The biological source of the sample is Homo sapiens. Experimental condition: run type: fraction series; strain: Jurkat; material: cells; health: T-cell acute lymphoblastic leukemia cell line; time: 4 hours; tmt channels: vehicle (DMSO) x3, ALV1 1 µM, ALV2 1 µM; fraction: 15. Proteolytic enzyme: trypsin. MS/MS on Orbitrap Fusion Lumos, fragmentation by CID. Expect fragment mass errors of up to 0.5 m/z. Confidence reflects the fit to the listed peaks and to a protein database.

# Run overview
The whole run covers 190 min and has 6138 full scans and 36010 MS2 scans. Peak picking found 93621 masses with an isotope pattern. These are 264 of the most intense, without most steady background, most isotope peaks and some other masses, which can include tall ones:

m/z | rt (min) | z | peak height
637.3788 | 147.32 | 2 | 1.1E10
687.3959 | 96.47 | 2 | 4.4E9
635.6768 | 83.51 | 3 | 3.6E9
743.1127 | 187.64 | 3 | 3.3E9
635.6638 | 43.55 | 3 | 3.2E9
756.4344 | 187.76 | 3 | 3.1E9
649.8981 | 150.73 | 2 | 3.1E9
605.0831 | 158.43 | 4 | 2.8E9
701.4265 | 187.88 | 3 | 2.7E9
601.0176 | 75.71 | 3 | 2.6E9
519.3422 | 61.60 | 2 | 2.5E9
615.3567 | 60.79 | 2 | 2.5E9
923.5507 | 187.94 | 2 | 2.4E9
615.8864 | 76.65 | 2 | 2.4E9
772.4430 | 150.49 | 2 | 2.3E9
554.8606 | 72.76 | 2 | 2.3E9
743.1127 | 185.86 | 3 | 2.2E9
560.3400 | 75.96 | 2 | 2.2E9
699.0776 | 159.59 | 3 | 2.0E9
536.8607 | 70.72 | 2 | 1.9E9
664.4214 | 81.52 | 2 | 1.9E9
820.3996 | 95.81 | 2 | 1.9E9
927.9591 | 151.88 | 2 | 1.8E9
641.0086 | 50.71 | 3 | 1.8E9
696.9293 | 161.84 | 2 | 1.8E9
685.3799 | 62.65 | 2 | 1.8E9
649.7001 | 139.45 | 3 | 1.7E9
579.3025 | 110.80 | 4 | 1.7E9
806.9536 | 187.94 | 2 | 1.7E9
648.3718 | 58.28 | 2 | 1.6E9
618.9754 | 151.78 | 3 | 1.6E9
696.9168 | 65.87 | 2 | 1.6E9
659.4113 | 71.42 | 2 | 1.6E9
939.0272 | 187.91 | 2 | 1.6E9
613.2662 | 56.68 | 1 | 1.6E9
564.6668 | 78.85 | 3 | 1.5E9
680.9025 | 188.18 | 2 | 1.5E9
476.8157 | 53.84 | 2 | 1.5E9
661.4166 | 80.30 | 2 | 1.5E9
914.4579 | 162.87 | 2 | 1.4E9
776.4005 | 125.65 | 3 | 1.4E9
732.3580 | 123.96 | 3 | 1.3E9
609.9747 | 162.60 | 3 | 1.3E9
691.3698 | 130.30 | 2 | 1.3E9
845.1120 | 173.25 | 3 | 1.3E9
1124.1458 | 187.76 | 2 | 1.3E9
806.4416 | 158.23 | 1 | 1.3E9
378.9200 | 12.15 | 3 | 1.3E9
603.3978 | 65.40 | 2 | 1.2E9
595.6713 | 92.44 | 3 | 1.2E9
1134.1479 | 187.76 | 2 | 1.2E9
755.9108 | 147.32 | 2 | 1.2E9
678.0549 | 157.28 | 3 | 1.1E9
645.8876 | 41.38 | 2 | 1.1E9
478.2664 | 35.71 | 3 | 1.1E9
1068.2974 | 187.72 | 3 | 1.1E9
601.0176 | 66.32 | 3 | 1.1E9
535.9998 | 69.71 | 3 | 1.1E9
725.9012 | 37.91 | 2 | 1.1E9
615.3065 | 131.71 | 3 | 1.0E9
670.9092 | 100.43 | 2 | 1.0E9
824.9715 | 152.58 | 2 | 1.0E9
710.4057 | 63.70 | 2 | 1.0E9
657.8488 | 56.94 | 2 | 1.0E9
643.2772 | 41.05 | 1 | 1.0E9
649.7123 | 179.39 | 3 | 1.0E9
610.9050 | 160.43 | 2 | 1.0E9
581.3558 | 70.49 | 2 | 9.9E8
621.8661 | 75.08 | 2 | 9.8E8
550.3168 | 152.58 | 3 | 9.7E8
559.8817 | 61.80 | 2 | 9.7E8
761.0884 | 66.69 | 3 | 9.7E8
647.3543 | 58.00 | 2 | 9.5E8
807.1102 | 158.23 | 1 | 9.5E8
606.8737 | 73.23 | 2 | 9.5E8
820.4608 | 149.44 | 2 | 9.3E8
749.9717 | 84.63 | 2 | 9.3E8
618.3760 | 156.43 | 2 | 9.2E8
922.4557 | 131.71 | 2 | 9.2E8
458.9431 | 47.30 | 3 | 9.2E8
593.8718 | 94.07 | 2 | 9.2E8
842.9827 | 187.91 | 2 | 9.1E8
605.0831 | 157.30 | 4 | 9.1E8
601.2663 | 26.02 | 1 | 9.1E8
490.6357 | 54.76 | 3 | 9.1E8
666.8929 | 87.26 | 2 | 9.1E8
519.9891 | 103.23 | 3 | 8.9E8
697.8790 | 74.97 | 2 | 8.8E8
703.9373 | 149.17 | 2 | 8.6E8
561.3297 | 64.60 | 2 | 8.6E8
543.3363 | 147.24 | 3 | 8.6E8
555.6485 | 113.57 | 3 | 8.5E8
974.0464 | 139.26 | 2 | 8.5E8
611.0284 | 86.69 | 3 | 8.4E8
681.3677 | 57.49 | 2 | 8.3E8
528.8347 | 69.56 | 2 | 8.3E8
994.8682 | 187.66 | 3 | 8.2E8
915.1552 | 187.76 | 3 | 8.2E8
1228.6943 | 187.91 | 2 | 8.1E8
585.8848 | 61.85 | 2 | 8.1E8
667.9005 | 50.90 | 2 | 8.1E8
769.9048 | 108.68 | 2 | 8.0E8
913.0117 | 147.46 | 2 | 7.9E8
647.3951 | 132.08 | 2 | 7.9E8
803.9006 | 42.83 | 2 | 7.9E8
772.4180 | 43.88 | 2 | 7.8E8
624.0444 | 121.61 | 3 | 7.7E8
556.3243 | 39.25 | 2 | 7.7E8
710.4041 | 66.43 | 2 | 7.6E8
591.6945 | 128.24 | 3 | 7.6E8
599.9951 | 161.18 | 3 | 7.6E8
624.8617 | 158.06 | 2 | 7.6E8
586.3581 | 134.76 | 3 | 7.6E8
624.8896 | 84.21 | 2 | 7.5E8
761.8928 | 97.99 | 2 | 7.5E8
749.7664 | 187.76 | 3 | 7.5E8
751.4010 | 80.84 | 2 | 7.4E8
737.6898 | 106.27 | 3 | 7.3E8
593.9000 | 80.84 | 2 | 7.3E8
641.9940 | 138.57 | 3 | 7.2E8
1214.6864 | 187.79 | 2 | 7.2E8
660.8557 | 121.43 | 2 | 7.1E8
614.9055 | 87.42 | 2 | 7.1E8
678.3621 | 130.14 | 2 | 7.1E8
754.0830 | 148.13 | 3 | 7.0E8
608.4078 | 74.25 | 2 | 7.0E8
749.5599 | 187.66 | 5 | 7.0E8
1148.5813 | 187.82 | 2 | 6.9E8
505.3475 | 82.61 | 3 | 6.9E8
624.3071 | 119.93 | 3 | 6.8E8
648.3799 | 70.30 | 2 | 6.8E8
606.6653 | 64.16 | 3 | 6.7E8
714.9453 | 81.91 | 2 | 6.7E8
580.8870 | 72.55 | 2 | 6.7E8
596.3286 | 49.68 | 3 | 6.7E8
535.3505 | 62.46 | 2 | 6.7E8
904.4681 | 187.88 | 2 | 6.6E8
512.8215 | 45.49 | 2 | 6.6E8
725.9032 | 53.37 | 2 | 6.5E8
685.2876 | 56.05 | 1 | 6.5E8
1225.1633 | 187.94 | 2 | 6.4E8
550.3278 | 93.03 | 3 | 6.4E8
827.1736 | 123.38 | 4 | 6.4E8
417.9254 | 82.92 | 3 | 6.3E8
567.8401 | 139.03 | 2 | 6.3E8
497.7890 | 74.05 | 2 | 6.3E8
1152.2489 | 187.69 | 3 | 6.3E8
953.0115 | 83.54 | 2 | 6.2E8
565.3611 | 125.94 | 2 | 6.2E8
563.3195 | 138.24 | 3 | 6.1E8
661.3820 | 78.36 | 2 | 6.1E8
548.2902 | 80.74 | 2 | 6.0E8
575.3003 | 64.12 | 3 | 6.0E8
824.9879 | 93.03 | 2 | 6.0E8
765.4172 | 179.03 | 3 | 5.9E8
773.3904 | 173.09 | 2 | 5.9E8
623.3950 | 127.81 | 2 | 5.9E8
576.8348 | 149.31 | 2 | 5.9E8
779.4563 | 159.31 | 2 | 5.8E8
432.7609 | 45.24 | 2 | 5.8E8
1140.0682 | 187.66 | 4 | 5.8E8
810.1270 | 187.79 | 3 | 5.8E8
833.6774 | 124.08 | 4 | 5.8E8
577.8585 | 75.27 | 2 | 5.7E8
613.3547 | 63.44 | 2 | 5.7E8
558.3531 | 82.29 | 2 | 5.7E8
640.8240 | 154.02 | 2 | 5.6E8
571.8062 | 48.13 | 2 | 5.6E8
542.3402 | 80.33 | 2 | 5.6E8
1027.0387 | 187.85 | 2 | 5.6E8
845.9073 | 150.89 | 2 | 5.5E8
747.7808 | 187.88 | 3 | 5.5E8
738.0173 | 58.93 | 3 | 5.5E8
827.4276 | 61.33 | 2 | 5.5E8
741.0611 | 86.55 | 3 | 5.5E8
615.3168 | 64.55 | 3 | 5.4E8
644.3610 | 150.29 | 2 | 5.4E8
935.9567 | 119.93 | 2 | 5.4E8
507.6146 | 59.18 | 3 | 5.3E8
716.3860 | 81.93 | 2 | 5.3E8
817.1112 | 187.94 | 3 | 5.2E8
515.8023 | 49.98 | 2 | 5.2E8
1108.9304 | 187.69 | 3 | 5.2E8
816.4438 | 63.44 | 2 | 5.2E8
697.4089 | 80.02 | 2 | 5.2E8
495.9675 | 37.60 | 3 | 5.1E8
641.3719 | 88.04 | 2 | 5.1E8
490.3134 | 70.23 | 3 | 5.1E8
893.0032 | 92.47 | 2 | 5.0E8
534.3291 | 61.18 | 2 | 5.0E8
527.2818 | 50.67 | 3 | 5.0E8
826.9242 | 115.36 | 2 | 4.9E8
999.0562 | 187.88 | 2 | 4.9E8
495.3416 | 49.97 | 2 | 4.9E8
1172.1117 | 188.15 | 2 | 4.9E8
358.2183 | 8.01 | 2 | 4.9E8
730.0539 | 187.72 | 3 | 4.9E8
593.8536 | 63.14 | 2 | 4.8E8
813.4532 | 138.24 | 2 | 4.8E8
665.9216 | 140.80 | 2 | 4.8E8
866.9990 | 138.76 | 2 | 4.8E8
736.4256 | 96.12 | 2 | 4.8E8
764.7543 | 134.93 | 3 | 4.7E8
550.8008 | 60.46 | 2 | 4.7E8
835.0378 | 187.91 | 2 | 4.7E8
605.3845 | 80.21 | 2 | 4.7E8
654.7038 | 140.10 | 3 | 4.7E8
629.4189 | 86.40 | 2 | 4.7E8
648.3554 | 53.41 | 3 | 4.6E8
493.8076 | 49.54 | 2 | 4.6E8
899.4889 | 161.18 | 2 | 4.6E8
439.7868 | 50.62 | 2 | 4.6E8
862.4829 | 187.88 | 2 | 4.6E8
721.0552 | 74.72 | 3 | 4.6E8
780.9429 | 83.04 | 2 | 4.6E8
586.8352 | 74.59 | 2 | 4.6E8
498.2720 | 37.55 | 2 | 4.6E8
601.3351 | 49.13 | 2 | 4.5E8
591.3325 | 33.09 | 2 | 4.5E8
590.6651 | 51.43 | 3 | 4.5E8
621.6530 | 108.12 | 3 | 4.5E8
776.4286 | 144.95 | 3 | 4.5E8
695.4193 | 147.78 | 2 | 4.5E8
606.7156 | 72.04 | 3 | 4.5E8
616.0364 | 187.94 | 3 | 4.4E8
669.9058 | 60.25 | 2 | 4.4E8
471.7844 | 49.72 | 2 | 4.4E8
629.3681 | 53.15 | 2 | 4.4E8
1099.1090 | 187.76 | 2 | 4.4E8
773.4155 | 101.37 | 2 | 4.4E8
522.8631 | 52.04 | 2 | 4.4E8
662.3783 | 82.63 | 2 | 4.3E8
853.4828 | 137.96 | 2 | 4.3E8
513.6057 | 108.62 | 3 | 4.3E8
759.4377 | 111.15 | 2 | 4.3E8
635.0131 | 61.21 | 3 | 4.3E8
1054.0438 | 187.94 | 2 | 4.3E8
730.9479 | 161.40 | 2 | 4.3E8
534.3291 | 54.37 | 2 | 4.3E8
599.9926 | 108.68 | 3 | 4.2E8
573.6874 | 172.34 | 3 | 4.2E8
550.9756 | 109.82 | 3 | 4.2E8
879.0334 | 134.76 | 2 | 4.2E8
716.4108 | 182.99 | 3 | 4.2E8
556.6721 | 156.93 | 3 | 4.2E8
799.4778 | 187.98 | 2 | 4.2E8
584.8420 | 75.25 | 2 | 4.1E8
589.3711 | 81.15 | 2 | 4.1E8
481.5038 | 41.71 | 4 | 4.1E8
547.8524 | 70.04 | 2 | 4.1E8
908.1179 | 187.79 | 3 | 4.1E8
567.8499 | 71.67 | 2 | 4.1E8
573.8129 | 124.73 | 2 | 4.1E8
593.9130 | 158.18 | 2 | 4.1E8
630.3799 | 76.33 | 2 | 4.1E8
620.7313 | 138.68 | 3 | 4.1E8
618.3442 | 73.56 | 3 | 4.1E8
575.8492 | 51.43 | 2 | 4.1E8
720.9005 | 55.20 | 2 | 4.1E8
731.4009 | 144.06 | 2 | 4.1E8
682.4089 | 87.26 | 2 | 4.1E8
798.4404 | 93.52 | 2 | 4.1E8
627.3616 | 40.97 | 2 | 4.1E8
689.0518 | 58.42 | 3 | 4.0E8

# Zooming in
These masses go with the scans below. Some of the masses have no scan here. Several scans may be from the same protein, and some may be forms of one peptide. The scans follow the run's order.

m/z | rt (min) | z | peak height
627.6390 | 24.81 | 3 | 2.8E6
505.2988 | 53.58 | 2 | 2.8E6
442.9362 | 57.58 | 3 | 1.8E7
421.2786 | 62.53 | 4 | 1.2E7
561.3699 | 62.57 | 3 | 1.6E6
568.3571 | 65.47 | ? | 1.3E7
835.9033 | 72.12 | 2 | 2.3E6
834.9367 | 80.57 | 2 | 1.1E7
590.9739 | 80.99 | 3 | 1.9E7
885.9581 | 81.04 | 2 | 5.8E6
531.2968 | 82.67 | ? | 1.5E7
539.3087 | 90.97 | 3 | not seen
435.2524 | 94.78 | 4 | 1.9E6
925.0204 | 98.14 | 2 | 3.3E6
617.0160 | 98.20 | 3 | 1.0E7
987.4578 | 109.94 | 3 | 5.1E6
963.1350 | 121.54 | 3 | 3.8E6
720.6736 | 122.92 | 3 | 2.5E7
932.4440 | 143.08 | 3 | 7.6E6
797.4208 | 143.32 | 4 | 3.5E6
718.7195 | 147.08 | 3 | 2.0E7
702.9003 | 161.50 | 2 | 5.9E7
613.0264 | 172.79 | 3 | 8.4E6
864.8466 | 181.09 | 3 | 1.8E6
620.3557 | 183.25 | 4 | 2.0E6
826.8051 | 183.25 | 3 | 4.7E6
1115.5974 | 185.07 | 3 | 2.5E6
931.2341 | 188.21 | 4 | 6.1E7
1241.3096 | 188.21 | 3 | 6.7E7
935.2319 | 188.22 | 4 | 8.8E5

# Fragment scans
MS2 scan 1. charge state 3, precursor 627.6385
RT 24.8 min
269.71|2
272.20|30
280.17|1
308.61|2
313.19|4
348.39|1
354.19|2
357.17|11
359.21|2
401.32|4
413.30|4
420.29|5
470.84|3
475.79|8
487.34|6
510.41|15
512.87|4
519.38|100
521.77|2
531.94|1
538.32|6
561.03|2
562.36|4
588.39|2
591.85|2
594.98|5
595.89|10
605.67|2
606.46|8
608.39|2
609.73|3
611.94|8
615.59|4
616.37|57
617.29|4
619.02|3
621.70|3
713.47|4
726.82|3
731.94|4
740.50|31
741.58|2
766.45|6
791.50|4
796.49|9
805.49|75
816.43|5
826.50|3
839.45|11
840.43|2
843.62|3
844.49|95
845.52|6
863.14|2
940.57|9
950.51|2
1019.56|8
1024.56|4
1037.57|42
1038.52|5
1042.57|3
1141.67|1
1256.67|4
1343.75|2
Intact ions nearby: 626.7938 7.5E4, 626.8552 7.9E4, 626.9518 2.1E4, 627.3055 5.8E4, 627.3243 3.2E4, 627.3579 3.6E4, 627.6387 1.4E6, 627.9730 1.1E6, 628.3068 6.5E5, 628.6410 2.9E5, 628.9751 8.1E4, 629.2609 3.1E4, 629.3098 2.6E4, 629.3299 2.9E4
Sequences that fit:
  [TMT6plex]-EQEPMPTVDSHEPR (confidence 0.99)
Protein: Jupiter microtubule associated homolog 2 (JPT2, Q9H910)
Interpreted peaks:
272.20 y2+
313.19 y5++
357.17 b4++
401.32 y3+
420.29 y7++
470.84 y8++
487.34 b2+
510.41 y9-H2O++
512.87 b7-H2O++
519.38 y9++
538.32 y4+
562.36 b8-H2O++
616.37 b3+
617.29 b3+ 13C
621.70 prec-H2O+++
713.47 b4+
731.94 b11-H2O++
740.50 y6+
741.58 y6+ 13C
796.49 b12-H2O++
805.49 b12++
816.43 a5+
826.50 b5-H2O+
839.45 y7+
840.43 y7+ 13C
844.49 b5+
845.52 b5+ 13C
940.57 y8+
1019.56 y9-H2O+
1024.56 b7-H2O+
1037.57 y9+
1038.52 y9+ 13C
1042.57 b7+
1141.67 b8+
1256.67 b9+
1343.75 b10+

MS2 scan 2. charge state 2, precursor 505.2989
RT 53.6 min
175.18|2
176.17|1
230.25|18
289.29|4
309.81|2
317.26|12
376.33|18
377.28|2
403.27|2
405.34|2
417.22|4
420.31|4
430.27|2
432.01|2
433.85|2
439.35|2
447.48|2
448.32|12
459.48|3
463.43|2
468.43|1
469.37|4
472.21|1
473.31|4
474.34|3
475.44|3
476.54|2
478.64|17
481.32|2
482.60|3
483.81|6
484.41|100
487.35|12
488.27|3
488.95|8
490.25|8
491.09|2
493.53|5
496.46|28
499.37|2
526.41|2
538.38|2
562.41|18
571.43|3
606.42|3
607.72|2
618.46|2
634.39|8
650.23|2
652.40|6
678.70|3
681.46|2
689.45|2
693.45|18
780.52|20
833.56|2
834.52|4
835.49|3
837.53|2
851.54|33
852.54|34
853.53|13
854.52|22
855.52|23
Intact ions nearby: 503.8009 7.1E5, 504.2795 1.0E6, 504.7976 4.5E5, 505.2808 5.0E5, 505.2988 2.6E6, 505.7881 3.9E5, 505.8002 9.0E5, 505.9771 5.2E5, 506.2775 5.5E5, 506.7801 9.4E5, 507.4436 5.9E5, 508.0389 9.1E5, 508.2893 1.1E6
Sequences that fit: not identified

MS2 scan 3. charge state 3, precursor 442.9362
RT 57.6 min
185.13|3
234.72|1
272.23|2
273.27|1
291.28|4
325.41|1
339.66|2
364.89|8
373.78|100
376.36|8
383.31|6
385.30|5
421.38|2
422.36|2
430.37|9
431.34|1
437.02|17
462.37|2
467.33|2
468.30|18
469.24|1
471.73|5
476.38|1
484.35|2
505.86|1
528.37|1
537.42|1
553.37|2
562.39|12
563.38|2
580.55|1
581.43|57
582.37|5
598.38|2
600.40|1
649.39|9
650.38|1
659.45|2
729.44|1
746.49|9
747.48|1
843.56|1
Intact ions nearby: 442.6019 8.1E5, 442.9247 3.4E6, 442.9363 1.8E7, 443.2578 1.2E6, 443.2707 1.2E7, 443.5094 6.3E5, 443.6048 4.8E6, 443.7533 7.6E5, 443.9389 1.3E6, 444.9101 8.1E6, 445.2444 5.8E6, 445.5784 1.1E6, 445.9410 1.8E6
Sequences that fit:
  [TMT6plex]-THLPSWK[TMT6plex] (confidence 0.99)
Protein: Zinc finger protein 22 (ZNF22, P17026)
Interpreted peaks:
291.28 b3++
364.89 y4-H2O++
373.78 y4++
376.36 y1+
383.31 b5++
430.37 y5++
437.02 prec-H2O+++
468.30 b2+
469.24 b2+ 13C
553.37 a3+
562.39 y2+
581.43 b3+
582.37 b3+ 13C
649.39 y3+
650.38 y3+ 13C
746.49 y4+

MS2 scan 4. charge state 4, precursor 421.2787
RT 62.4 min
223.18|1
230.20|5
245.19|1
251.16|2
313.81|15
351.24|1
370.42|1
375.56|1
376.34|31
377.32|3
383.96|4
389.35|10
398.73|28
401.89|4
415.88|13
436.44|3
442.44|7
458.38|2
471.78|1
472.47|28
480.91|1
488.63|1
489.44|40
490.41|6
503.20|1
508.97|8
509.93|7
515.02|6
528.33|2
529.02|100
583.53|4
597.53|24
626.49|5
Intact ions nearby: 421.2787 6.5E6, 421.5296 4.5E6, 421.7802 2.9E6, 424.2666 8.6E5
Sequences that fit:
  [TMT6plex]-K[TMT6plex]NEILHLK[TMT6plex] (confidence 0.99)
Protein: Integrator complex assembly factor WDR73 (WDR73, Q6P4I2)
Interpreted peaks:
313.81 y3++
376.34 y1+
377.32 y1+ 13C
398.73 b6+++
415.88 b3++
472.47 b4++ or y2-NH3+
489.44 y2+
490.41 y2+ 13C
529.02 b5++
597.53 b6++
626.49 y3+

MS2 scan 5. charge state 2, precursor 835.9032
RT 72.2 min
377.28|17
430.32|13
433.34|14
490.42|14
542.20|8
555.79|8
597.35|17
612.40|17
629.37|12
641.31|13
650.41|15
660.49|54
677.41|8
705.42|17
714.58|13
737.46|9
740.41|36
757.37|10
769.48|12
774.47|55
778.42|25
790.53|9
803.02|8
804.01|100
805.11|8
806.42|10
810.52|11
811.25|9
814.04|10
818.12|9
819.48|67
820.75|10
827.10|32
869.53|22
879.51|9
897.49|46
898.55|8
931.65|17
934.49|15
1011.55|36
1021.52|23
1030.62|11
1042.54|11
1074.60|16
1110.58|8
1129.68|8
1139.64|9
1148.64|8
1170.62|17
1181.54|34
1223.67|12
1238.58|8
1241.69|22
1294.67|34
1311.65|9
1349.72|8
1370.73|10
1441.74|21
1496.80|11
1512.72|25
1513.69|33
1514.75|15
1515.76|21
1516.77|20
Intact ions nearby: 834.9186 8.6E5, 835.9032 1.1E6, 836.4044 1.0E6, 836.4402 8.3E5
Sequences that fit:
  [TMT6plex]-FLC[Carbamidomethyl]SC[Carbamidomethyl]PPGYQGR (confidence 0.99)
Protein: Neurogenic locus notch homolog protein 3 (NOTCH3, Q9UM47)
Interpreted peaks:
377.28 b1+
490.42 b2+
650.41 b3+
677.41 y6+
737.46 b4+
774.47 y7+
827.10 prec-H2O++
869.53 a5+
879.51 b5-H2O+
897.49 b5+
898.55 b5+ 13C
934.49 y8+
1021.52 y9+
1148.64 b8+
1181.54 y10+
1294.67 y11+
1311.65 b9+
1496.80 b11+

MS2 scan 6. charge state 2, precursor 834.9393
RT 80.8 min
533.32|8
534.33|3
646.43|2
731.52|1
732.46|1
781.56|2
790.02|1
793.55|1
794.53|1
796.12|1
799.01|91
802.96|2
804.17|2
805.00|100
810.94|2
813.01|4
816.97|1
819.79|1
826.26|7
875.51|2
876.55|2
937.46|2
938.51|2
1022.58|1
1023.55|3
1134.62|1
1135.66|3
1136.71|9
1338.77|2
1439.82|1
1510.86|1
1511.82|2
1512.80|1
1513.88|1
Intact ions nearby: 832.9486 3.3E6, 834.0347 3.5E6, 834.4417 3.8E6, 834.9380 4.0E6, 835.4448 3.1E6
Sequences that fit: unidentified

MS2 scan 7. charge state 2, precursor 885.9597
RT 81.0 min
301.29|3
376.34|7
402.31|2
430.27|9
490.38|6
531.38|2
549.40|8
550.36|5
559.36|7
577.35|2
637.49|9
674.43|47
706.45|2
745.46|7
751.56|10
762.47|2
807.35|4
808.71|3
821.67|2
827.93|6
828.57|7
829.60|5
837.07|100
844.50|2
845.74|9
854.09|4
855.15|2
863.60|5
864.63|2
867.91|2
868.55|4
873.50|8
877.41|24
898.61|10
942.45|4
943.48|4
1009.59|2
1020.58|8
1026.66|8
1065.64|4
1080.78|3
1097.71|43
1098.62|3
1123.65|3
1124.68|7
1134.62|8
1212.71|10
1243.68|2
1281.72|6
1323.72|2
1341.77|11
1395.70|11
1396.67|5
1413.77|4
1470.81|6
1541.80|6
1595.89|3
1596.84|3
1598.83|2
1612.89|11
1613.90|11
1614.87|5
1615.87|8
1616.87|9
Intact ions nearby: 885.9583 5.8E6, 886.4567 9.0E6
Sequences that fit:
  [TMT6plex]-AEEDAQFNFNK[TMT6plex] (confidence 0.99)
Protein: Structural maintenance of chromosomes protein 1B (SMC1B, Q8NDV3)
Interpreted peaks:
301.29 b1+
376.34 y1+
402.31 a2+
430.27 b2+
490.38 y2+
531.38 a3+
549.40 y7++
559.36 b3+
637.49 y3+
674.43 b4+
745.46 b5+
751.56 y4+
873.50 b6+
898.61 y5+
1009.59 y6-NH3+
1020.58 b7+
1026.66 y6+
1097.71 y7+
1098.62 y7+ 13C
1134.62 b8+
1212.71 y8+
1281.72 b9+
1323.72 y9-H2O+
1341.77 y9+
1395.70 b10+
1396.67 b10+ 13C
1470.81 y10+

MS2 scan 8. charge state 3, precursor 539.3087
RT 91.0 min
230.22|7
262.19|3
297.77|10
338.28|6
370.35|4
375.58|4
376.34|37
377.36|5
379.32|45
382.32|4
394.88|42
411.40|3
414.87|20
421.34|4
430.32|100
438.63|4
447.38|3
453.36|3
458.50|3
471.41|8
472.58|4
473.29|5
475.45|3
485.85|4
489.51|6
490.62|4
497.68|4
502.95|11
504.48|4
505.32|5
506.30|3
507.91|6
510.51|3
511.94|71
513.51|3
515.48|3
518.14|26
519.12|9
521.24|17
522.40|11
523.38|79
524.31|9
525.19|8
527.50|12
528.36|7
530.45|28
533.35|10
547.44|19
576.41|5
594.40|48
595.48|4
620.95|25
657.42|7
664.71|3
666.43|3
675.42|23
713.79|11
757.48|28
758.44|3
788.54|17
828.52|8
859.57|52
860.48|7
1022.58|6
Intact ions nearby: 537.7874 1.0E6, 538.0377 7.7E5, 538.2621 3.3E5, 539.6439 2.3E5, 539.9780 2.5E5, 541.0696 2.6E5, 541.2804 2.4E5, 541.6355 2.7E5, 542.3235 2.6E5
Sequences that fit:
  [TMT6plex]-SASTVIAYAM[Oxidation]K[TMT6plex] (confidence 0.99)
Protein: Protein phosphatase Slingshot homolog 2 (SSH2, Q76I76) (or a close relative)
Interpreted peaks:
262.19 y2++
297.77 y3++
338.28 b5++
376.34 y1+
377.36 y1+ 13C
379.32 y4++
394.88 b6++
414.87 y5++
421.34 b7-H2O++
430.32 b7++
447.38 a3+
471.41 y6++
475.45 b3+
502.95 b8-H2O++
505.32 y2-H2O+
511.94 b8++
521.24 y7++
523.38 y2+
524.31 y2+ 13C
533.35 prec-H2O+++
547.44 b9++
594.40 y3+
595.48 y3+ 13C
620.95 b10++
657.42 b5-H2O+
675.42 b5+
757.48 y4+
758.44 y4+ 13C
788.54 b6+
828.52 y5+
859.57 b7+
860.48 b7+ 13C
1022.58 b8+

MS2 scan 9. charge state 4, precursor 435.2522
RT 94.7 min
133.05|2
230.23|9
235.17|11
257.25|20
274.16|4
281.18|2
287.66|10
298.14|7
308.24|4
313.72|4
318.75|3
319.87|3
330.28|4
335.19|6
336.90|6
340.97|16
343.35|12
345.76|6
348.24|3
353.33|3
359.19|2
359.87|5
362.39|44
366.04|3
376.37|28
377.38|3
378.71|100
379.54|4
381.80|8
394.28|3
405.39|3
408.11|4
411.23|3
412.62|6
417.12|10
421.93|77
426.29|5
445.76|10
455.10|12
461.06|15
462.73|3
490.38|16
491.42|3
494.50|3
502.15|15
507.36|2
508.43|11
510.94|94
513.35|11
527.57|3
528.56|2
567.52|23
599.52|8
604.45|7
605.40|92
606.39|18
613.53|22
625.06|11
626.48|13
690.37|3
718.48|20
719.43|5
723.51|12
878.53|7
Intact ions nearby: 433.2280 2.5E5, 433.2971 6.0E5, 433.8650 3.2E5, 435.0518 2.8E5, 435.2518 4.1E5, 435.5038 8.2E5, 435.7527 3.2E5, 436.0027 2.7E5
Sequences that fit:
  [TMT6plex]-LFDLC[Carbamidomethyl]HPIHK[TMT6plex] (confidence 0.99)
Protein: Structural maintenance of chromosomes protein 1B (SMC1B, Q8NDV3)
Interpreted peaks:
257.25 y2++
287.66 y5+++
313.72 y3++
340.97 y6+++
343.35 b1+
362.39 y4++
376.37 y1+
377.38 y1+ 13C
378.71 y7+++
417.12 y8+++
455.10 b9+++
490.38 b2+
491.42 b2+ 13C
508.43 b6++
510.94 y6++
513.35 y2+
567.52 y7++
605.40 b3+
606.39 b3+ 13C
613.53 b8++
625.06 y8++
626.48 y3+
718.48 b4+
719.43 b4+ 13C
723.51 y4+
878.53 b5+

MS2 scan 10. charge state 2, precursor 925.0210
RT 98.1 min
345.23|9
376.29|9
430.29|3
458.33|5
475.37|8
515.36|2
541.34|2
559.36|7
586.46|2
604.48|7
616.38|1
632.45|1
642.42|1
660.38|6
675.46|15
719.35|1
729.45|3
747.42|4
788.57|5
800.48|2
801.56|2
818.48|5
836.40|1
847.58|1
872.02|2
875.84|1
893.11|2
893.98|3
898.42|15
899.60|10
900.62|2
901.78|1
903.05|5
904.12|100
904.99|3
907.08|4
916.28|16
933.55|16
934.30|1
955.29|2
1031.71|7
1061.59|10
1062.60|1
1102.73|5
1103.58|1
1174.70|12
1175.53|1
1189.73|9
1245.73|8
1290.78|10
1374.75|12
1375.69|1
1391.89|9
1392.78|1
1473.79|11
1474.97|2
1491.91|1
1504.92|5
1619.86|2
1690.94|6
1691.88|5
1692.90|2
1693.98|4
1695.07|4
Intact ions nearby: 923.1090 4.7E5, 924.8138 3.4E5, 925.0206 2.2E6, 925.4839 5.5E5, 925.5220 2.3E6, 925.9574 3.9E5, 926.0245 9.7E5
Sequences that fit:
  [TMT6plex]-DITTSADQIAEVK[TMT6plex] (confidence 0.99)
Protein: Protein phosphatase Slingshot homolog 2 (SSH2, Q76I76)
Interpreted peaks:
345.23 b1+
376.29 y1+
430.29 a2+
475.37 y2+
541.34 b3-H2O+
559.36 b3+
604.48 y3+
642.42 b4-H2O+
660.38 b4+
675.46 y4+
729.45 b5-H2O+
747.42 b5+
788.57 y5+
800.48 b6-H2O+
818.48 b6+
916.28 prec-H2O++
933.55 b7+
1031.71 y7+
1061.59 b8+
1062.60 b8+ 13C
1102.73 y8+
1103.58 y8+ 13C
1174.70 b9+
1175.53 b9+ 13C
1189.73 y9+
1245.73 b10+
1290.78 y10+
1374.75 b11+
1375.69 b11+ 13C
1391.89 y11+
1392.78 y11+ 13C
1473.79 b12+
1474.97 b12+ 13C
1504.92 y12+

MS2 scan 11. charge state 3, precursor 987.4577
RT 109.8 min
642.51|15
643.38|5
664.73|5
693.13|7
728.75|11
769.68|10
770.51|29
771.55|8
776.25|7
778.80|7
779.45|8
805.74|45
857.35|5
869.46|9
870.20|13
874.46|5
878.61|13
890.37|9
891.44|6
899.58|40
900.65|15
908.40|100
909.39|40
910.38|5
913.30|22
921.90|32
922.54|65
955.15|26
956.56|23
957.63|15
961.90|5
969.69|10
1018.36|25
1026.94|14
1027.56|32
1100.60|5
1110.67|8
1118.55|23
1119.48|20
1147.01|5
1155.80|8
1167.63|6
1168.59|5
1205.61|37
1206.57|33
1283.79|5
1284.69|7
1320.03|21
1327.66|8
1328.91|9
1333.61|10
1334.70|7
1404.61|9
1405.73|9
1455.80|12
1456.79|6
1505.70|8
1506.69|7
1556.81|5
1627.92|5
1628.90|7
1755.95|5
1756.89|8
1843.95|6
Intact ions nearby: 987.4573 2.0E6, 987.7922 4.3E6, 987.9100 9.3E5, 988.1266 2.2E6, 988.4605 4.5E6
Sequences that fit:
  [TMT6plex]-VEALQEGPGGC[Carbamidomethyl]GATAQSPLPC[Carbamidomethyl]SSTAGDN (confidence 0.90)
Protein: Isoform 2 of Jerky protein homolog (JRK, O75564-2)
Interpreted peaks:
642.51 b4+
643.38 b4+ 13C
770.51 b5+
771.55 b5+ 13C
805.74 b15-H2O++
869.46 b16-H2O++
878.61 b16++
890.37 y9-H2O+
899.58 b6+
900.65 b6+ 13C
908.40 y9+
909.39 y9+ 13C
921.90 b17++
956.56 b7+
957.63 b7+ 13C
1018.36 b19-H2O++
1026.94 b19++
1100.60 y11-H2O+
1110.67 b9+
1118.55 y11+
1119.48 y11+ 13C
1155.80 b21++
1167.63 b10+
1168.59 b10+ 13C
1205.61 y12+
1206.57 y12+ 13C
1327.66 b11+
1328.91 b25++
1333.61 y13+
1334.70 y13+ 13C
1404.61 y14+
1405.73 b27-H2O++
1455.80 b13+
1456.79 b13+ 13C
1505.70 y15+
1506.69 y15+ 13C
1556.81 b14+
1627.92 b15+
1628.90 b15+ 13C
1755.95 b16+

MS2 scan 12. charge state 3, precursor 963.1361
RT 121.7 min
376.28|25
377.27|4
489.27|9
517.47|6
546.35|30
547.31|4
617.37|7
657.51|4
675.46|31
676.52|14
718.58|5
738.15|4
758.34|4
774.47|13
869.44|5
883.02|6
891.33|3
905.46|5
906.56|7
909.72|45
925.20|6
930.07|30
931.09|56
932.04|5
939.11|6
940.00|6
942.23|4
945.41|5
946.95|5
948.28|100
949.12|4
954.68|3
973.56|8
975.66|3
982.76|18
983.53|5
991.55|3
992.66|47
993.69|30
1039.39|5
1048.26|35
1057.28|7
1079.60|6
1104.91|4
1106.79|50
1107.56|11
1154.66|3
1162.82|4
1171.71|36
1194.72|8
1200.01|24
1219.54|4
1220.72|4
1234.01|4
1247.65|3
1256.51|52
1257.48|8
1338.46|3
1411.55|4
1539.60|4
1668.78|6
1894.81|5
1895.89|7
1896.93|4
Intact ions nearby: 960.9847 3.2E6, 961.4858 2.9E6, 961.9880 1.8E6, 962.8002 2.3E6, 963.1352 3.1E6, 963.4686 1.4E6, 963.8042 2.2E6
Sequences that fit:
  [TMT6plex]-SSLSNC[Carbamidomethyl]N[Deamidated]SDSEQENISMVEGLK[TMT6plex] (confidence 0.60)
  [TMT6plex]-SSLSNC[Carbamidomethyl]NSDSEQENISMVEGLK[TMT6plex] isolated at M+1 (confidence 0.15)
  [TMT6plex]-SSLSN[Deamidated]C[Carbamidomethyl]NSDSEQENISMVEGLK[TMT6plex] (confidence 0.05)
  [TMT6plex]-SSLSNC[Carbamidomethyl]NSDSEQ[Deamidated]ENISMVEGLK[TMT6plex] (confidence 0.05)
Either deamidation, or the instrument picked a heavier isotope.
Protein: SHC SH2 domain-binding protein 1 (SHCBP1, Q8NEM2)
Interpreted peaks (top candidate):
376.28 y1+
377.27 y1+ 13C
489.27 y2+ or a3+
517.47 b3+
546.35 y3+
547.31 y3+ 13C
657.51 y4-H2O+
675.46 y4+
676.52 y4+ 13C
718.58 b5+
774.47 y5+
883.02 b14-H2O++
905.46 y6+
948.28 y15++ or b15++
982.76 b16-H2O++
992.66 y7+
993.69 y7+ 13C
1048.26 b17-H2O++
1106.79 b18++
1171.71 b19++
1200.01 b20++
1219.54 y9+
1220.72 y9+ 13C
1247.65 b21-H2O++
1256.51 b21++
1411.55 b11+
1539.60 b12+
1668.78 b13+
1894.81 y15+
1895.89 b15+
1896.93 b15+ 13C

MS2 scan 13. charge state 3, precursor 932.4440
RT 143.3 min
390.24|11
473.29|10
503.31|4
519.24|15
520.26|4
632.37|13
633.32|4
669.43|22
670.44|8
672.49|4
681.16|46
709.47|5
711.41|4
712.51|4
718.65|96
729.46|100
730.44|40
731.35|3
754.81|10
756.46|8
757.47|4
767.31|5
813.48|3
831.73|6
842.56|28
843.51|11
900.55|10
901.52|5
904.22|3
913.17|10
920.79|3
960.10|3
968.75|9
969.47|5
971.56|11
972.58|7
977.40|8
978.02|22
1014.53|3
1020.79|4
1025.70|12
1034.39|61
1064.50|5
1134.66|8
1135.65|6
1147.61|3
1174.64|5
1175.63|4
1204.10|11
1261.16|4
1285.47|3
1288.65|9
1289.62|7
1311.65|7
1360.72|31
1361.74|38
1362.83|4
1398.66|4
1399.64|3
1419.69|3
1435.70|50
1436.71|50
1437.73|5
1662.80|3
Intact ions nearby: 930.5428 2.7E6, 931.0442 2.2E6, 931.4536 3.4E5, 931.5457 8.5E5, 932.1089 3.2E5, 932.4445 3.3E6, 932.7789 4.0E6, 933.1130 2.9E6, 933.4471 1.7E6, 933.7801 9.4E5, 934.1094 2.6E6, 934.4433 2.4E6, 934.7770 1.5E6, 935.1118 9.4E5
Sequences that fit:
  [TMT6plex]-QDPVSGSGGC[Carbamidomethyl]NFPEYELPELNTR (confidence 0.99)
Protein: snRNA-activating protein complex subunit 3 (SNAPC3, Q92966)
Interpreted peaks:
390.24 y3+
473.29 b2+
503.31 y4+
632.37 y5+
633.32 y5+ 13C
669.43 b4+
670.44 b4+ 13C
681.16 y11++
709.47 b12-H2O++
711.41 y6-H2O+
718.65 b12++
729.46 y6+
730.44 y6+ 13C
754.81 y12++
756.46 b5+
757.47 b5+ 13C
813.48 b6+
842.56 y7+
843.51 y7+ 13C
900.55 b7+
901.52 b7+ 13C
913.17 b15++
968.75 b16-H2O++
971.56 y8+
972.58 y8+ 13C
977.40 b16++
1014.53 b9+
1020.79 y18++
1034.39 b17++
1134.66 y9+
1135.65 y9+ 13C
1174.64 b10+
1175.63 b10+ 13C
1288.65 b11+
1289.62 b11+ 13C
1360.72 y11+
1435.70 b12+
1436.71 b12+ 13C

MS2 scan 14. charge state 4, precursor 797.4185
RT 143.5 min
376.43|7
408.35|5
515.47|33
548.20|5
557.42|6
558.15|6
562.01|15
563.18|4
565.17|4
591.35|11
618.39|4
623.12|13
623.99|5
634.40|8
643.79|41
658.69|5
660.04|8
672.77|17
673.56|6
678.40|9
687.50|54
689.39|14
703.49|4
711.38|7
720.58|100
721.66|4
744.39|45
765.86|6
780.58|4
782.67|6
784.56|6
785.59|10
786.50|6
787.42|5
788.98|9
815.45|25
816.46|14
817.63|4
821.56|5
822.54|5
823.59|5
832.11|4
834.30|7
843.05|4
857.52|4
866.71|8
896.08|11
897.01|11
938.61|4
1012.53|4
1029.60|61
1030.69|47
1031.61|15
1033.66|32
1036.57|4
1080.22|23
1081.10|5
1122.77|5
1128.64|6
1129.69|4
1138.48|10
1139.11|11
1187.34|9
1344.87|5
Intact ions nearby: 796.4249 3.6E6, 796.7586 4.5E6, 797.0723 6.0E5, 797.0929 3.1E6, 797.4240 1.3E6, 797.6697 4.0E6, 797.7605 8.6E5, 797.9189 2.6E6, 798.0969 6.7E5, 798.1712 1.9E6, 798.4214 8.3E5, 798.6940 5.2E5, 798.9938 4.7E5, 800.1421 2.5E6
Sequences that fit:
  [TMT6plex]-TMESHPPIPPVFVEHMVPQDANQK[TMT6plex] (confidence 0.99)
Protein: Protein phosphatase Slingshot homolog 2 (SSH2, Q76I76)
Interpreted peaks:
376.43 y1+
408.35 b5++
515.47 y7++
562.01 b8++
591.35 b3+
618.39 y3+
643.79 b15+++
678.40 b4+
687.50 b16+++
689.39 y4+
815.45 b5+
816.46 b5+ 13C
896.08 b14++
1012.53 y7-NH3+
1029.60 y7+
1030.69 y7+ 13C
1122.77 b8+
1128.64 y8+
1129.69 y8+ 13C
1138.48 y18++

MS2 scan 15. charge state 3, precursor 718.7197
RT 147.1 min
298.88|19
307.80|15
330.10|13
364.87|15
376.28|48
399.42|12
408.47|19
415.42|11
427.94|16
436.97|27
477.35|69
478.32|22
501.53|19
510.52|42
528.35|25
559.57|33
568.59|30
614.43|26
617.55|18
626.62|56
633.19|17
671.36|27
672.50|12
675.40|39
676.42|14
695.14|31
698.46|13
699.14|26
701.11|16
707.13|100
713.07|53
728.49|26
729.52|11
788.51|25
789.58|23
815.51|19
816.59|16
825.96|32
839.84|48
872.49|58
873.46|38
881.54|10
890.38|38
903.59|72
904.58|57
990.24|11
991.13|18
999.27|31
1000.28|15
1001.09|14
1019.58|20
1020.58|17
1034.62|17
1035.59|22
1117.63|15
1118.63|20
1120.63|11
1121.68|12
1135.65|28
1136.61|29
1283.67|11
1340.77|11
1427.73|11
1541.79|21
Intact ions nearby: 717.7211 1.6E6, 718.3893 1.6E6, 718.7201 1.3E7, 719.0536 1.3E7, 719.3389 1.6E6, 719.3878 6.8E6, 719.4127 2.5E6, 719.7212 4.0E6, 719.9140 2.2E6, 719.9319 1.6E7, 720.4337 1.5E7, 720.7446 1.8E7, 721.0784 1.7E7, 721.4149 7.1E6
Sequences that fit:
  [TMT6plex]-GQIFLDMTFGSGGHTK[TMT6plex] (confidence 0.99)
Protein: 12S rRNA N(4)-cytidine methyltransferase METTL15 (METTL15, A6NJ78) (or a close relative)
Interpreted peaks:
307.80 y3++
364.87 y5++
376.28 y1+
408.47 y6++
436.97 y7++
477.35 y2+
478.32 y2+ 13C
501.53 y8-H2O++
510.52 y8++
528.35 b3+
559.57 b8-H2O++
568.59 b8++
614.43 y3+
626.62 y10++
671.36 y4+
672.50 y4+ 13C
675.40 b4+
676.42 b4+ 13C
713.07 prec-H2O+++
728.49 y5+
729.52 y5+ 13C
788.51 b5+
815.51 y6+
839.84 b14++
872.49 y7+
873.46 y7+ 13C
890.38 b15++
903.59 b6+
1019.58 y8+
1034.62 b7+
1117.63 b8-H2O+
1118.63 b8-NH3+
1120.63 y9+
1135.65 b8+

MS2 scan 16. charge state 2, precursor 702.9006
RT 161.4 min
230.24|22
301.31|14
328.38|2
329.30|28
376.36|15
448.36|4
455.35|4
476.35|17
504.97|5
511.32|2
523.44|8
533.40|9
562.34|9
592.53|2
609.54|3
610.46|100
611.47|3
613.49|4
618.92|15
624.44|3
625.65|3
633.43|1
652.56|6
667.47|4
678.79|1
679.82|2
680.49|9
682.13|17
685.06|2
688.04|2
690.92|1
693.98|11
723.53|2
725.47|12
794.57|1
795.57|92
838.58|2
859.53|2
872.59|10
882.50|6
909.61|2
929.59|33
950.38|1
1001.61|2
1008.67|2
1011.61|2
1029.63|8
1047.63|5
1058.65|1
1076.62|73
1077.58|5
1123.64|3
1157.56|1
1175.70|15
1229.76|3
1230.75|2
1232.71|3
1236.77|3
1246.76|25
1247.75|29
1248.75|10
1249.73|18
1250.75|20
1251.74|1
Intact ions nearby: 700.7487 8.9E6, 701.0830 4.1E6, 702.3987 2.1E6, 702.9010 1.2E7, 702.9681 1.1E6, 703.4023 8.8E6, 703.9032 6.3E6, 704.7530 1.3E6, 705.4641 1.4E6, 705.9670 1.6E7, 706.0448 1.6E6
Sequences that fit:
  [TMT6plex]-VFGFDSFK[TMT6plex] (confidence 0.99)
Protein: ATP-dependent DNA helicase Q5 (RECQL5, O94762)
Interpreted peaks:
301.31 a1+
329.30 b1+
376.36 y1+
448.36 a2+
476.35 b2+
523.44 y2+
533.40 b3+
592.53 y3-H2O+
610.46 y3+
611.47 y3+ 13C
652.56 a4+
680.49 b4+
693.98 prec-H2O++
725.47 y4+
795.57 b5+
872.59 y5+
882.50 b6+
929.59 y6+
1001.61 a7+
1011.61 b7-H2O+
1029.63 b7+
1058.65 y7-H2O+
1076.62 y7+
1077.58 y7+ 13C

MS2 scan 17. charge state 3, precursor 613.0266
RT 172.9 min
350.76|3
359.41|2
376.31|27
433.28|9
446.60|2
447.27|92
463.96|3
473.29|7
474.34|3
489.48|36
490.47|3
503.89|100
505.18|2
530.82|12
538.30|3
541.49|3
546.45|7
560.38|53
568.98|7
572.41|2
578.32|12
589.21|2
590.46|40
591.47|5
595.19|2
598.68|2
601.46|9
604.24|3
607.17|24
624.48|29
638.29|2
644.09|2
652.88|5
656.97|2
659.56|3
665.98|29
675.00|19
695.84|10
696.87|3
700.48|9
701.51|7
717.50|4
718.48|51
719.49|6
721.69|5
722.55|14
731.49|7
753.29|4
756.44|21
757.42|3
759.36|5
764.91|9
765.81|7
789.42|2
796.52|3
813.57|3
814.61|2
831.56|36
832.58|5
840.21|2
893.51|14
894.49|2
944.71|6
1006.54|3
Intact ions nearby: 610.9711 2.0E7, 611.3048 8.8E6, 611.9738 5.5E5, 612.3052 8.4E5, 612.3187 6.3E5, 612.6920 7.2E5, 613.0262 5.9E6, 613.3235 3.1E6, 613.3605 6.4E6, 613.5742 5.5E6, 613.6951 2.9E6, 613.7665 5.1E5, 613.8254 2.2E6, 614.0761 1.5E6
Sequences that fit:
  [TMT6plex]-DTYFHLLQTLK[TMT6plex] (confidence 0.99)
Protein: Fanconi anemia group G protein (FANCG, O15287)
Interpreted peaks:
376.31 y1+
447.27 b5++
489.48 y2+
490.47 y2+ 13C
503.89 b6++
541.49 y7++
560.38 b7++
572.41 y3-H2O+
590.46 y3+
591.47 y3+ 13C
607.17 prec-H2O+++
624.48 b8++
665.98 b9-H2O++
675.00 b9++
700.48 y4-H2O+
718.48 y4+
719.49 y4+ 13C
722.55 b10-H2O++
731.49 b10++
756.44 b4+
757.42 b4+ 13C
813.57 y5-H2O+
831.56 y5+
832.58 y5+ 13C
893.51 b5+
894.49 b5+ 13C
944.71 y6+
1006.54 b6+

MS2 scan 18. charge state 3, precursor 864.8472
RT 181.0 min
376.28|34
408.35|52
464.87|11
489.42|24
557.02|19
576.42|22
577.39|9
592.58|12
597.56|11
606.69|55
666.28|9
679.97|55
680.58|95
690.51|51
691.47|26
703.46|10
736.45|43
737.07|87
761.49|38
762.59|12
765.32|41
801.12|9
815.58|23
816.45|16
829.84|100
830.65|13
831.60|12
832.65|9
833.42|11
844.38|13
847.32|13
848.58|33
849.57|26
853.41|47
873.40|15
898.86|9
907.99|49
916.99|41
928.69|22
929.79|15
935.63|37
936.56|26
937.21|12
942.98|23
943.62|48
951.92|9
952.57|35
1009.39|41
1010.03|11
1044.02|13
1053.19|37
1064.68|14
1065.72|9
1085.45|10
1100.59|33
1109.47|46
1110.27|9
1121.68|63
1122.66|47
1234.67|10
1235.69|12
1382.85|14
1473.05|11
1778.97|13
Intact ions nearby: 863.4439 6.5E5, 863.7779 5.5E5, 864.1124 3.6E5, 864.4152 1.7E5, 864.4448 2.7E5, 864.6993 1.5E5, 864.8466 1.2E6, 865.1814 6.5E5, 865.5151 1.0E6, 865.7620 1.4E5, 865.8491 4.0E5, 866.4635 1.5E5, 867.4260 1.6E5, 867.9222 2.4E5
Sequences that fit:
  [TMT6plex]-K[TMT6plex]IDIPSVFIGESSANSLK[TMT6plex] (confidence 0.99)
Protein: E3 ubiquitin-protein ligase RNF13 (RNF13, O43567)
Interpreted peaks:
376.28 y1+
408.35 b3++
464.87 b4++
489.42 y2+
557.02 b6++
576.42 y3+
577.39 y3+ 13C
606.69 b7++
679.97 b8++
690.51 y4+
736.45 b9++
761.49 y5+
762.59 y5+ 13C
765.32 b10++
815.58 b3+
829.84 b11++
833.42 y14++
848.58 y6+
873.40 b12++
916.99 b13++
928.69 b4+
929.79 b4+ 13C
935.63 y7+
936.56 y7+ 13C
951.92 b14++
1009.39 b15++
1064.68 y8+
1065.72 y8+ 13C
1109.47 b17++
1121.68 y9+
1122.66 y9+ 13C
1234.67 y10+

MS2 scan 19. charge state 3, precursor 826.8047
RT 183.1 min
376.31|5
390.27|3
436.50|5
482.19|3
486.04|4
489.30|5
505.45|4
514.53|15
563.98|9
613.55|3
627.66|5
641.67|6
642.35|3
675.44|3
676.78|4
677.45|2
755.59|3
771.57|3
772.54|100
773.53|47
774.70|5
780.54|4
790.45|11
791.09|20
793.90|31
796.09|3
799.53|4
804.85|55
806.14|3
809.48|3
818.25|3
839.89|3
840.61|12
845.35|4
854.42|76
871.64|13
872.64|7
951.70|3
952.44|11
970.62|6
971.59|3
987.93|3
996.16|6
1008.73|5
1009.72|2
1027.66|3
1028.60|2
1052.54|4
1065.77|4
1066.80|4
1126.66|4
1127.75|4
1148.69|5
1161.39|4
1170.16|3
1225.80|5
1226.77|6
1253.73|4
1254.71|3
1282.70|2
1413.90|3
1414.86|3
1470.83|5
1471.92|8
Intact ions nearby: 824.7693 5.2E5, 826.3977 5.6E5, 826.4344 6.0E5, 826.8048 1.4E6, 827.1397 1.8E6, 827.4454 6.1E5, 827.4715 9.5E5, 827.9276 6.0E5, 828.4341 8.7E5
Sequences that fit:
  [TMT6plex]-C[Carbamidomethyl]VPSVVVGVVGMGHVPGIEK[TMT6plex] (confidence 0.99)
Protein: TraB domain-containing protein (TRABD, Q9H4I3)
Interpreted peaks:
376.31 y1+
390.27 b1+
489.30 b2+
505.45 y2+
514.53 b8++
563.98 b9++ or y15-H2O+++
613.55 b10++
627.66 y10++
675.44 y4+
772.54 y5+ or b5+
804.85 y14++ or b14++
854.42 y15++ or b15++
871.64 y6+
872.64 y6+ 13C
970.62 b7+
971.59 b7+ 13C
1008.73 y7+
1027.66 b8+
1028.60 b8+ 13C
1065.77 y8+
1126.66 b9+
1225.80 b10+
1253.73 y10+
1254.71 y10+ 13C
1413.90 b12+
1414.86 b12+ 13C
1470.83 b13+

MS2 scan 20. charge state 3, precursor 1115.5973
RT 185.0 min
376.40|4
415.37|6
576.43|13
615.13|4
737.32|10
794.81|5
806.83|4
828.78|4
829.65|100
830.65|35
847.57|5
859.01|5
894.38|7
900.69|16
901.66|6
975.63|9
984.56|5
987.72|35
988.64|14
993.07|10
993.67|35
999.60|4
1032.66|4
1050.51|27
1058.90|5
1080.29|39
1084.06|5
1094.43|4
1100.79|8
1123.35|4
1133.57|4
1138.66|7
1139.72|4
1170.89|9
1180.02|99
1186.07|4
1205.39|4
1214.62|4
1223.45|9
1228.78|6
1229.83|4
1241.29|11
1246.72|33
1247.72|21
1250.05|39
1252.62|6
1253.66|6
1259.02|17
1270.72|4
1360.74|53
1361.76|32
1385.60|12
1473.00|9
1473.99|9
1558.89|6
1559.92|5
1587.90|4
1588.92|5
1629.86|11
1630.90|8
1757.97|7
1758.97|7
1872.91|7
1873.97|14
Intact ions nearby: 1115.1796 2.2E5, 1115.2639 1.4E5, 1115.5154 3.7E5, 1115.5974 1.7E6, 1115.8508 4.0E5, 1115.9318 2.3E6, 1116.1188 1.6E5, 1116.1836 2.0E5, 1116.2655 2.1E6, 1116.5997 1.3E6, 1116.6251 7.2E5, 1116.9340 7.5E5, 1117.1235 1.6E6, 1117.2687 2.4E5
Sequences that fit:
  [TMT6plex]-GSVSASEQGTLNPTAQDPFQLSAPGVSLK[TMT6plex] (confidence 0.99)
Protein: ATP-dependent DNA helicase Q5 (RECQL5, O94762)
Interpreted peaks:
376.40 y1+
415.37 y6++
576.43 y3+
615.13 y10++
737.32 y12++
829.65 y6+
830.65 y6+ 13C
847.57 b7+
900.69 y7+
901.66 y7+ 13C
975.63 b8+
987.72 y8+
988.64 y8+ 13C
993.07 y17++
1032.66 b9+
1050.51 y18++ or b19-H2O++
1100.79 y9+
1123.35 b20++
1133.57 b10+
1170.89 b21-H2O++
1180.02 b21++
1223.45 b22++
1228.78 y10+
1229.83 y10+ 13C
1246.72 b11+
1247.72 b11+ 13C
1250.05 y22++
1259.02 b23++
1360.74 b12+
1361.76 b12+ 13C
1385.60 b26++
1473.00 y12+
1473.99 y12+ 13C
1558.89 b14+
1559.92 b14+ 13C
1587.90 y13+
1588.92 y13+ 13C
1629.86 b15+
1630.90 b15+ 13C
1757.97 b16+
1758.97 b16+ 13C
1872.91 b17+

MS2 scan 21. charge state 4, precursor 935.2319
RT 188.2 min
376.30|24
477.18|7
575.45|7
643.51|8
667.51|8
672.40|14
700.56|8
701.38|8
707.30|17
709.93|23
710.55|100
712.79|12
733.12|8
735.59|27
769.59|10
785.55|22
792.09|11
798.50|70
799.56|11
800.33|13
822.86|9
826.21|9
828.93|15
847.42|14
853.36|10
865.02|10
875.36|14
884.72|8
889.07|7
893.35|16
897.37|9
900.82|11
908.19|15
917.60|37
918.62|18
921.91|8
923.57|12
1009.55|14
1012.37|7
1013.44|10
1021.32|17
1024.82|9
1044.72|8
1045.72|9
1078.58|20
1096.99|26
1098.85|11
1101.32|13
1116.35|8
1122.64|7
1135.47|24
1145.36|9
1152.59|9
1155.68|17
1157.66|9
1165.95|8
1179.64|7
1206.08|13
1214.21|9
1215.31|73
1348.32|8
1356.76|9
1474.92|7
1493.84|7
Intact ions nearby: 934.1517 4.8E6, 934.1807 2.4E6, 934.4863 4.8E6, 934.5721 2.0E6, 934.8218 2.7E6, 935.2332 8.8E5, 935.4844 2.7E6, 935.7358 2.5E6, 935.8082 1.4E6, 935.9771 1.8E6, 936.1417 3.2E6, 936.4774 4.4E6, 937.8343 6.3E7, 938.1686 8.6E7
Sequences that fit:
  [TMT6plex]-LMTPEM[Oxidation]FSEILC[Carbamidomethyl]DDLDLNPLTFVPAIASAIR (confidence 0.80)
  [TMT6plex]-LM[Oxidation]TPEMFSEILC[Carbamidomethyl]DDLDLNPLTFVPAIASAIR (confidence 0.10)
The doubt is over which residue is modified.
Protein: SWI/SNF-related matrix-associated actin-dependent regulator of chromatin subfamily B member 1 (SMARCB1, Q12824)
Interpreted peaks (top candidate):
575.45 b3+
672.40 b4+
701.38 y7+
735.59 y14++
769.59 b11++
792.09 y15++
798.50 y8+
799.56 y8+ 13C
897.37 y9+ or y17-H2O++
1021.32 y19++ or b15++
1044.72 y10+
1078.58 b16++
1101.32 y20++
1135.47 b17++
1157.66 y21++
1214.21 y22++

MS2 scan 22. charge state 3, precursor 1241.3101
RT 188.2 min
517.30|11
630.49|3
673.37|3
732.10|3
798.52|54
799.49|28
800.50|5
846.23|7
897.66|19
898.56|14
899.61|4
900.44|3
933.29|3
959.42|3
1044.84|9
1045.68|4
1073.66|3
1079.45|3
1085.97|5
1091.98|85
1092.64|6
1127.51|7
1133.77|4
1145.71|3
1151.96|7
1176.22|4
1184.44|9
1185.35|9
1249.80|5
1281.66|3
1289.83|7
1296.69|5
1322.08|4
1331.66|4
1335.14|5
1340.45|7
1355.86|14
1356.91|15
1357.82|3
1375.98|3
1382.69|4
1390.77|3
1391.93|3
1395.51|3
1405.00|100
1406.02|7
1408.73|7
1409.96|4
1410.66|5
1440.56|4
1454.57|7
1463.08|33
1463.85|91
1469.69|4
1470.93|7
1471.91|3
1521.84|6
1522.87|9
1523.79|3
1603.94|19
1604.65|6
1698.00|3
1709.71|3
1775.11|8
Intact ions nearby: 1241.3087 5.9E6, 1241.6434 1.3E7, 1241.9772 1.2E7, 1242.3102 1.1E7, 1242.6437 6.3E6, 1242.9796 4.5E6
Sequences that fit:
  [TMT6plex]-LMTPEMFSEILC[Carbamidomethyl]DDLDLNPLTFVPAIASAIR (confidence 0.90)
Protein: SWI/SNF-related matrix-associated actin-dependent regulator of chromatin subfamily B member 1 (SMARCB1, Q12824)
Interpreted peaks:
517.30 y5+
630.49 y6+
798.52 y8+
799.49 y8+ 13C
897.66 y9+
898.56 y9+ 13C
1044.84 y10+
1045.68 y10+ 13C
1079.45 b7+
1091.98 y20-H2O++
1145.71 y11+
1184.44 b18++
1355.86 y13+
1390.77 b10-H2O+
1391.93 b10-H2O+ 13C
1408.73 b10+
1463.08 b23++
1521.84 b11+
1698.00 y16+

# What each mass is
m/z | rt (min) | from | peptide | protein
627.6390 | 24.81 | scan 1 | [TMT6plex]-EQEPMPTVDSHEPR | JPT2
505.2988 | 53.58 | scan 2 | unlabelled | -
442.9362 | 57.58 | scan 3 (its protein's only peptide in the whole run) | [TMT6plex]-THLPSWK[TMT6plex] | ZNF22 (rests on one peptide)
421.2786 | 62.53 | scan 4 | [TMT6plex]-K[TMT6plex]NEILHLK[TMT6plex] | WDR73
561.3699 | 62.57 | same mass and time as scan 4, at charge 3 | [TMT6plex]-K[TMT6plex]NEILHLK[TMT6plex] | WDR73
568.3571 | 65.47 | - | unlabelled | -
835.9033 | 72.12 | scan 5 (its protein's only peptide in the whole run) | [TMT6plex]-FLC[Carbamidomethyl]SC[Carbamidomethyl]PPGYQGR | NOTCH3 (rests on one peptide)
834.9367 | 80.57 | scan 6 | unlabelled | -
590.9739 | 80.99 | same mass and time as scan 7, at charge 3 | [TMT6plex]-AEEDAQFNFNK[TMT6plex] | SMC1B
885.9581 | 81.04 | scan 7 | [TMT6plex]-AEEDAQFNFNK[TMT6plex] | SMC1B
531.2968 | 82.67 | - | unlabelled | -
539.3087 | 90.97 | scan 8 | [TMT6plex]-SASTVIAYAM[Oxidation]K[TMT6plex] | SSH2 (or a close relative)
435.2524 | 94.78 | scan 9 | [TMT6plex]-LFDLC[Carbamidomethyl]HPIHK[TMT6plex] | SMC1B
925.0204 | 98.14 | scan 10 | [TMT6plex]-DITTSADQIAEVK[TMT6plex] | SSH2
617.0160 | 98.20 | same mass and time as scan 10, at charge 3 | [TMT6plex]-DITTSADQIAEVK[TMT6plex] | SSH2
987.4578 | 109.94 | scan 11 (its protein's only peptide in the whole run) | [TMT6plex]-VEALQEGPGGC[Carbamidomethyl]GATAQSPLPC[Carbamidomethyl]SSTAGDN | JRK (rests on one peptide)
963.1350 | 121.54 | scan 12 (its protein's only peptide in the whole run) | [TMT6plex]-SSLSNC[Carbamidomethyl]N[Deamidated]SDSEQENISMVEGLK[TMT6plex] (uncertain) | SHCBP1 (rests on one peptide)
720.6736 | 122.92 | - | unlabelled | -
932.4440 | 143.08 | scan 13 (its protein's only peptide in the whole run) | [TMT6plex]-QDPVSGSGGC[Carbamidomethyl]NFPEYELPELNTR | SNAPC3 (rests on one peptide)
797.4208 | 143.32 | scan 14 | [TMT6plex]-TMESHPPIPPVFVEHMVPQDANQK[TMT6plex] | SSH2
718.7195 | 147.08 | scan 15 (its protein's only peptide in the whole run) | [TMT6plex]-GQIFLDMTFGSGGHTK[TMT6plex] | METTL15 (or a close relative) (rests on one peptide)
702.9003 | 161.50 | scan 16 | [TMT6plex]-VFGFDSFK[TMT6plex] | RECQL5
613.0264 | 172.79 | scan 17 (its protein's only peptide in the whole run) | [TMT6plex]-DTYFHLLQTLK[TMT6plex] | FANCG (rests on one peptide)
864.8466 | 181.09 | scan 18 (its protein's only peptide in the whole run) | [TMT6plex]-K[TMT6plex]IDIPSVFIGESSANSLK[TMT6plex] | RNF13 (rests on one peptide)
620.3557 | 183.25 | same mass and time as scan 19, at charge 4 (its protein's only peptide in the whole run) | [TMT6plex]-C[Carbamidomethyl]VPSVVVGVVGMGHVPGIEK[TMT6plex] | TRABD (rests on one peptide)
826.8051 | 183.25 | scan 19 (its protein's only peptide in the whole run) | [TMT6plex]-C[Carbamidomethyl]VPSVVVGVVGMGHVPGIEK[TMT6plex] | TRABD (rests on one peptide)
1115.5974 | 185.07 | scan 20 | [TMT6plex]-GSVSASEQGTLNPTAQDPFQLSAPGVSLK[TMT6plex] | RECQL5
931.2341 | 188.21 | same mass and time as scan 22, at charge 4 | [TMT6plex]-LMTPEMFSEILC[Carbamidomethyl]DDLDLNPLTFVPAIASAIR | SMARCB1
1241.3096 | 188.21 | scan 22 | [TMT6plex]-LMTPEMFSEILC[Carbamidomethyl]DDLDLNPLTFVPAIASAIR | SMARCB1
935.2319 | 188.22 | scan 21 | [TMT6plex]-LMTPEM[Oxidation]FSEILC[Carbamidomethyl]DDLDLNPLTFVPAIASAIR (site uncertain) | SMARCB1

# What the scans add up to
- Scans 7 and 9: 2 peptides of Structural maintenance of chromosomes protein 1B (SMC1B, Q8NDV3). These scans cover residues 178-188 and 519-528 of its 1235 residues.
- Scans 8, 10 and 14: 3 peptides of Protein phosphatase Slingshot homolog 2 (SSH2, Q76I76). These scans cover residues 399-409 and 483-519 of its 1423 residues. 1 of the peptides could also come from a close relative.
- Scans 16 and 20: 2 peptides of ATP-dependent DNA helicase Q5 (RECQL5, O94762). These scans cover residues 23-30 and 885-913 of its 991 residues.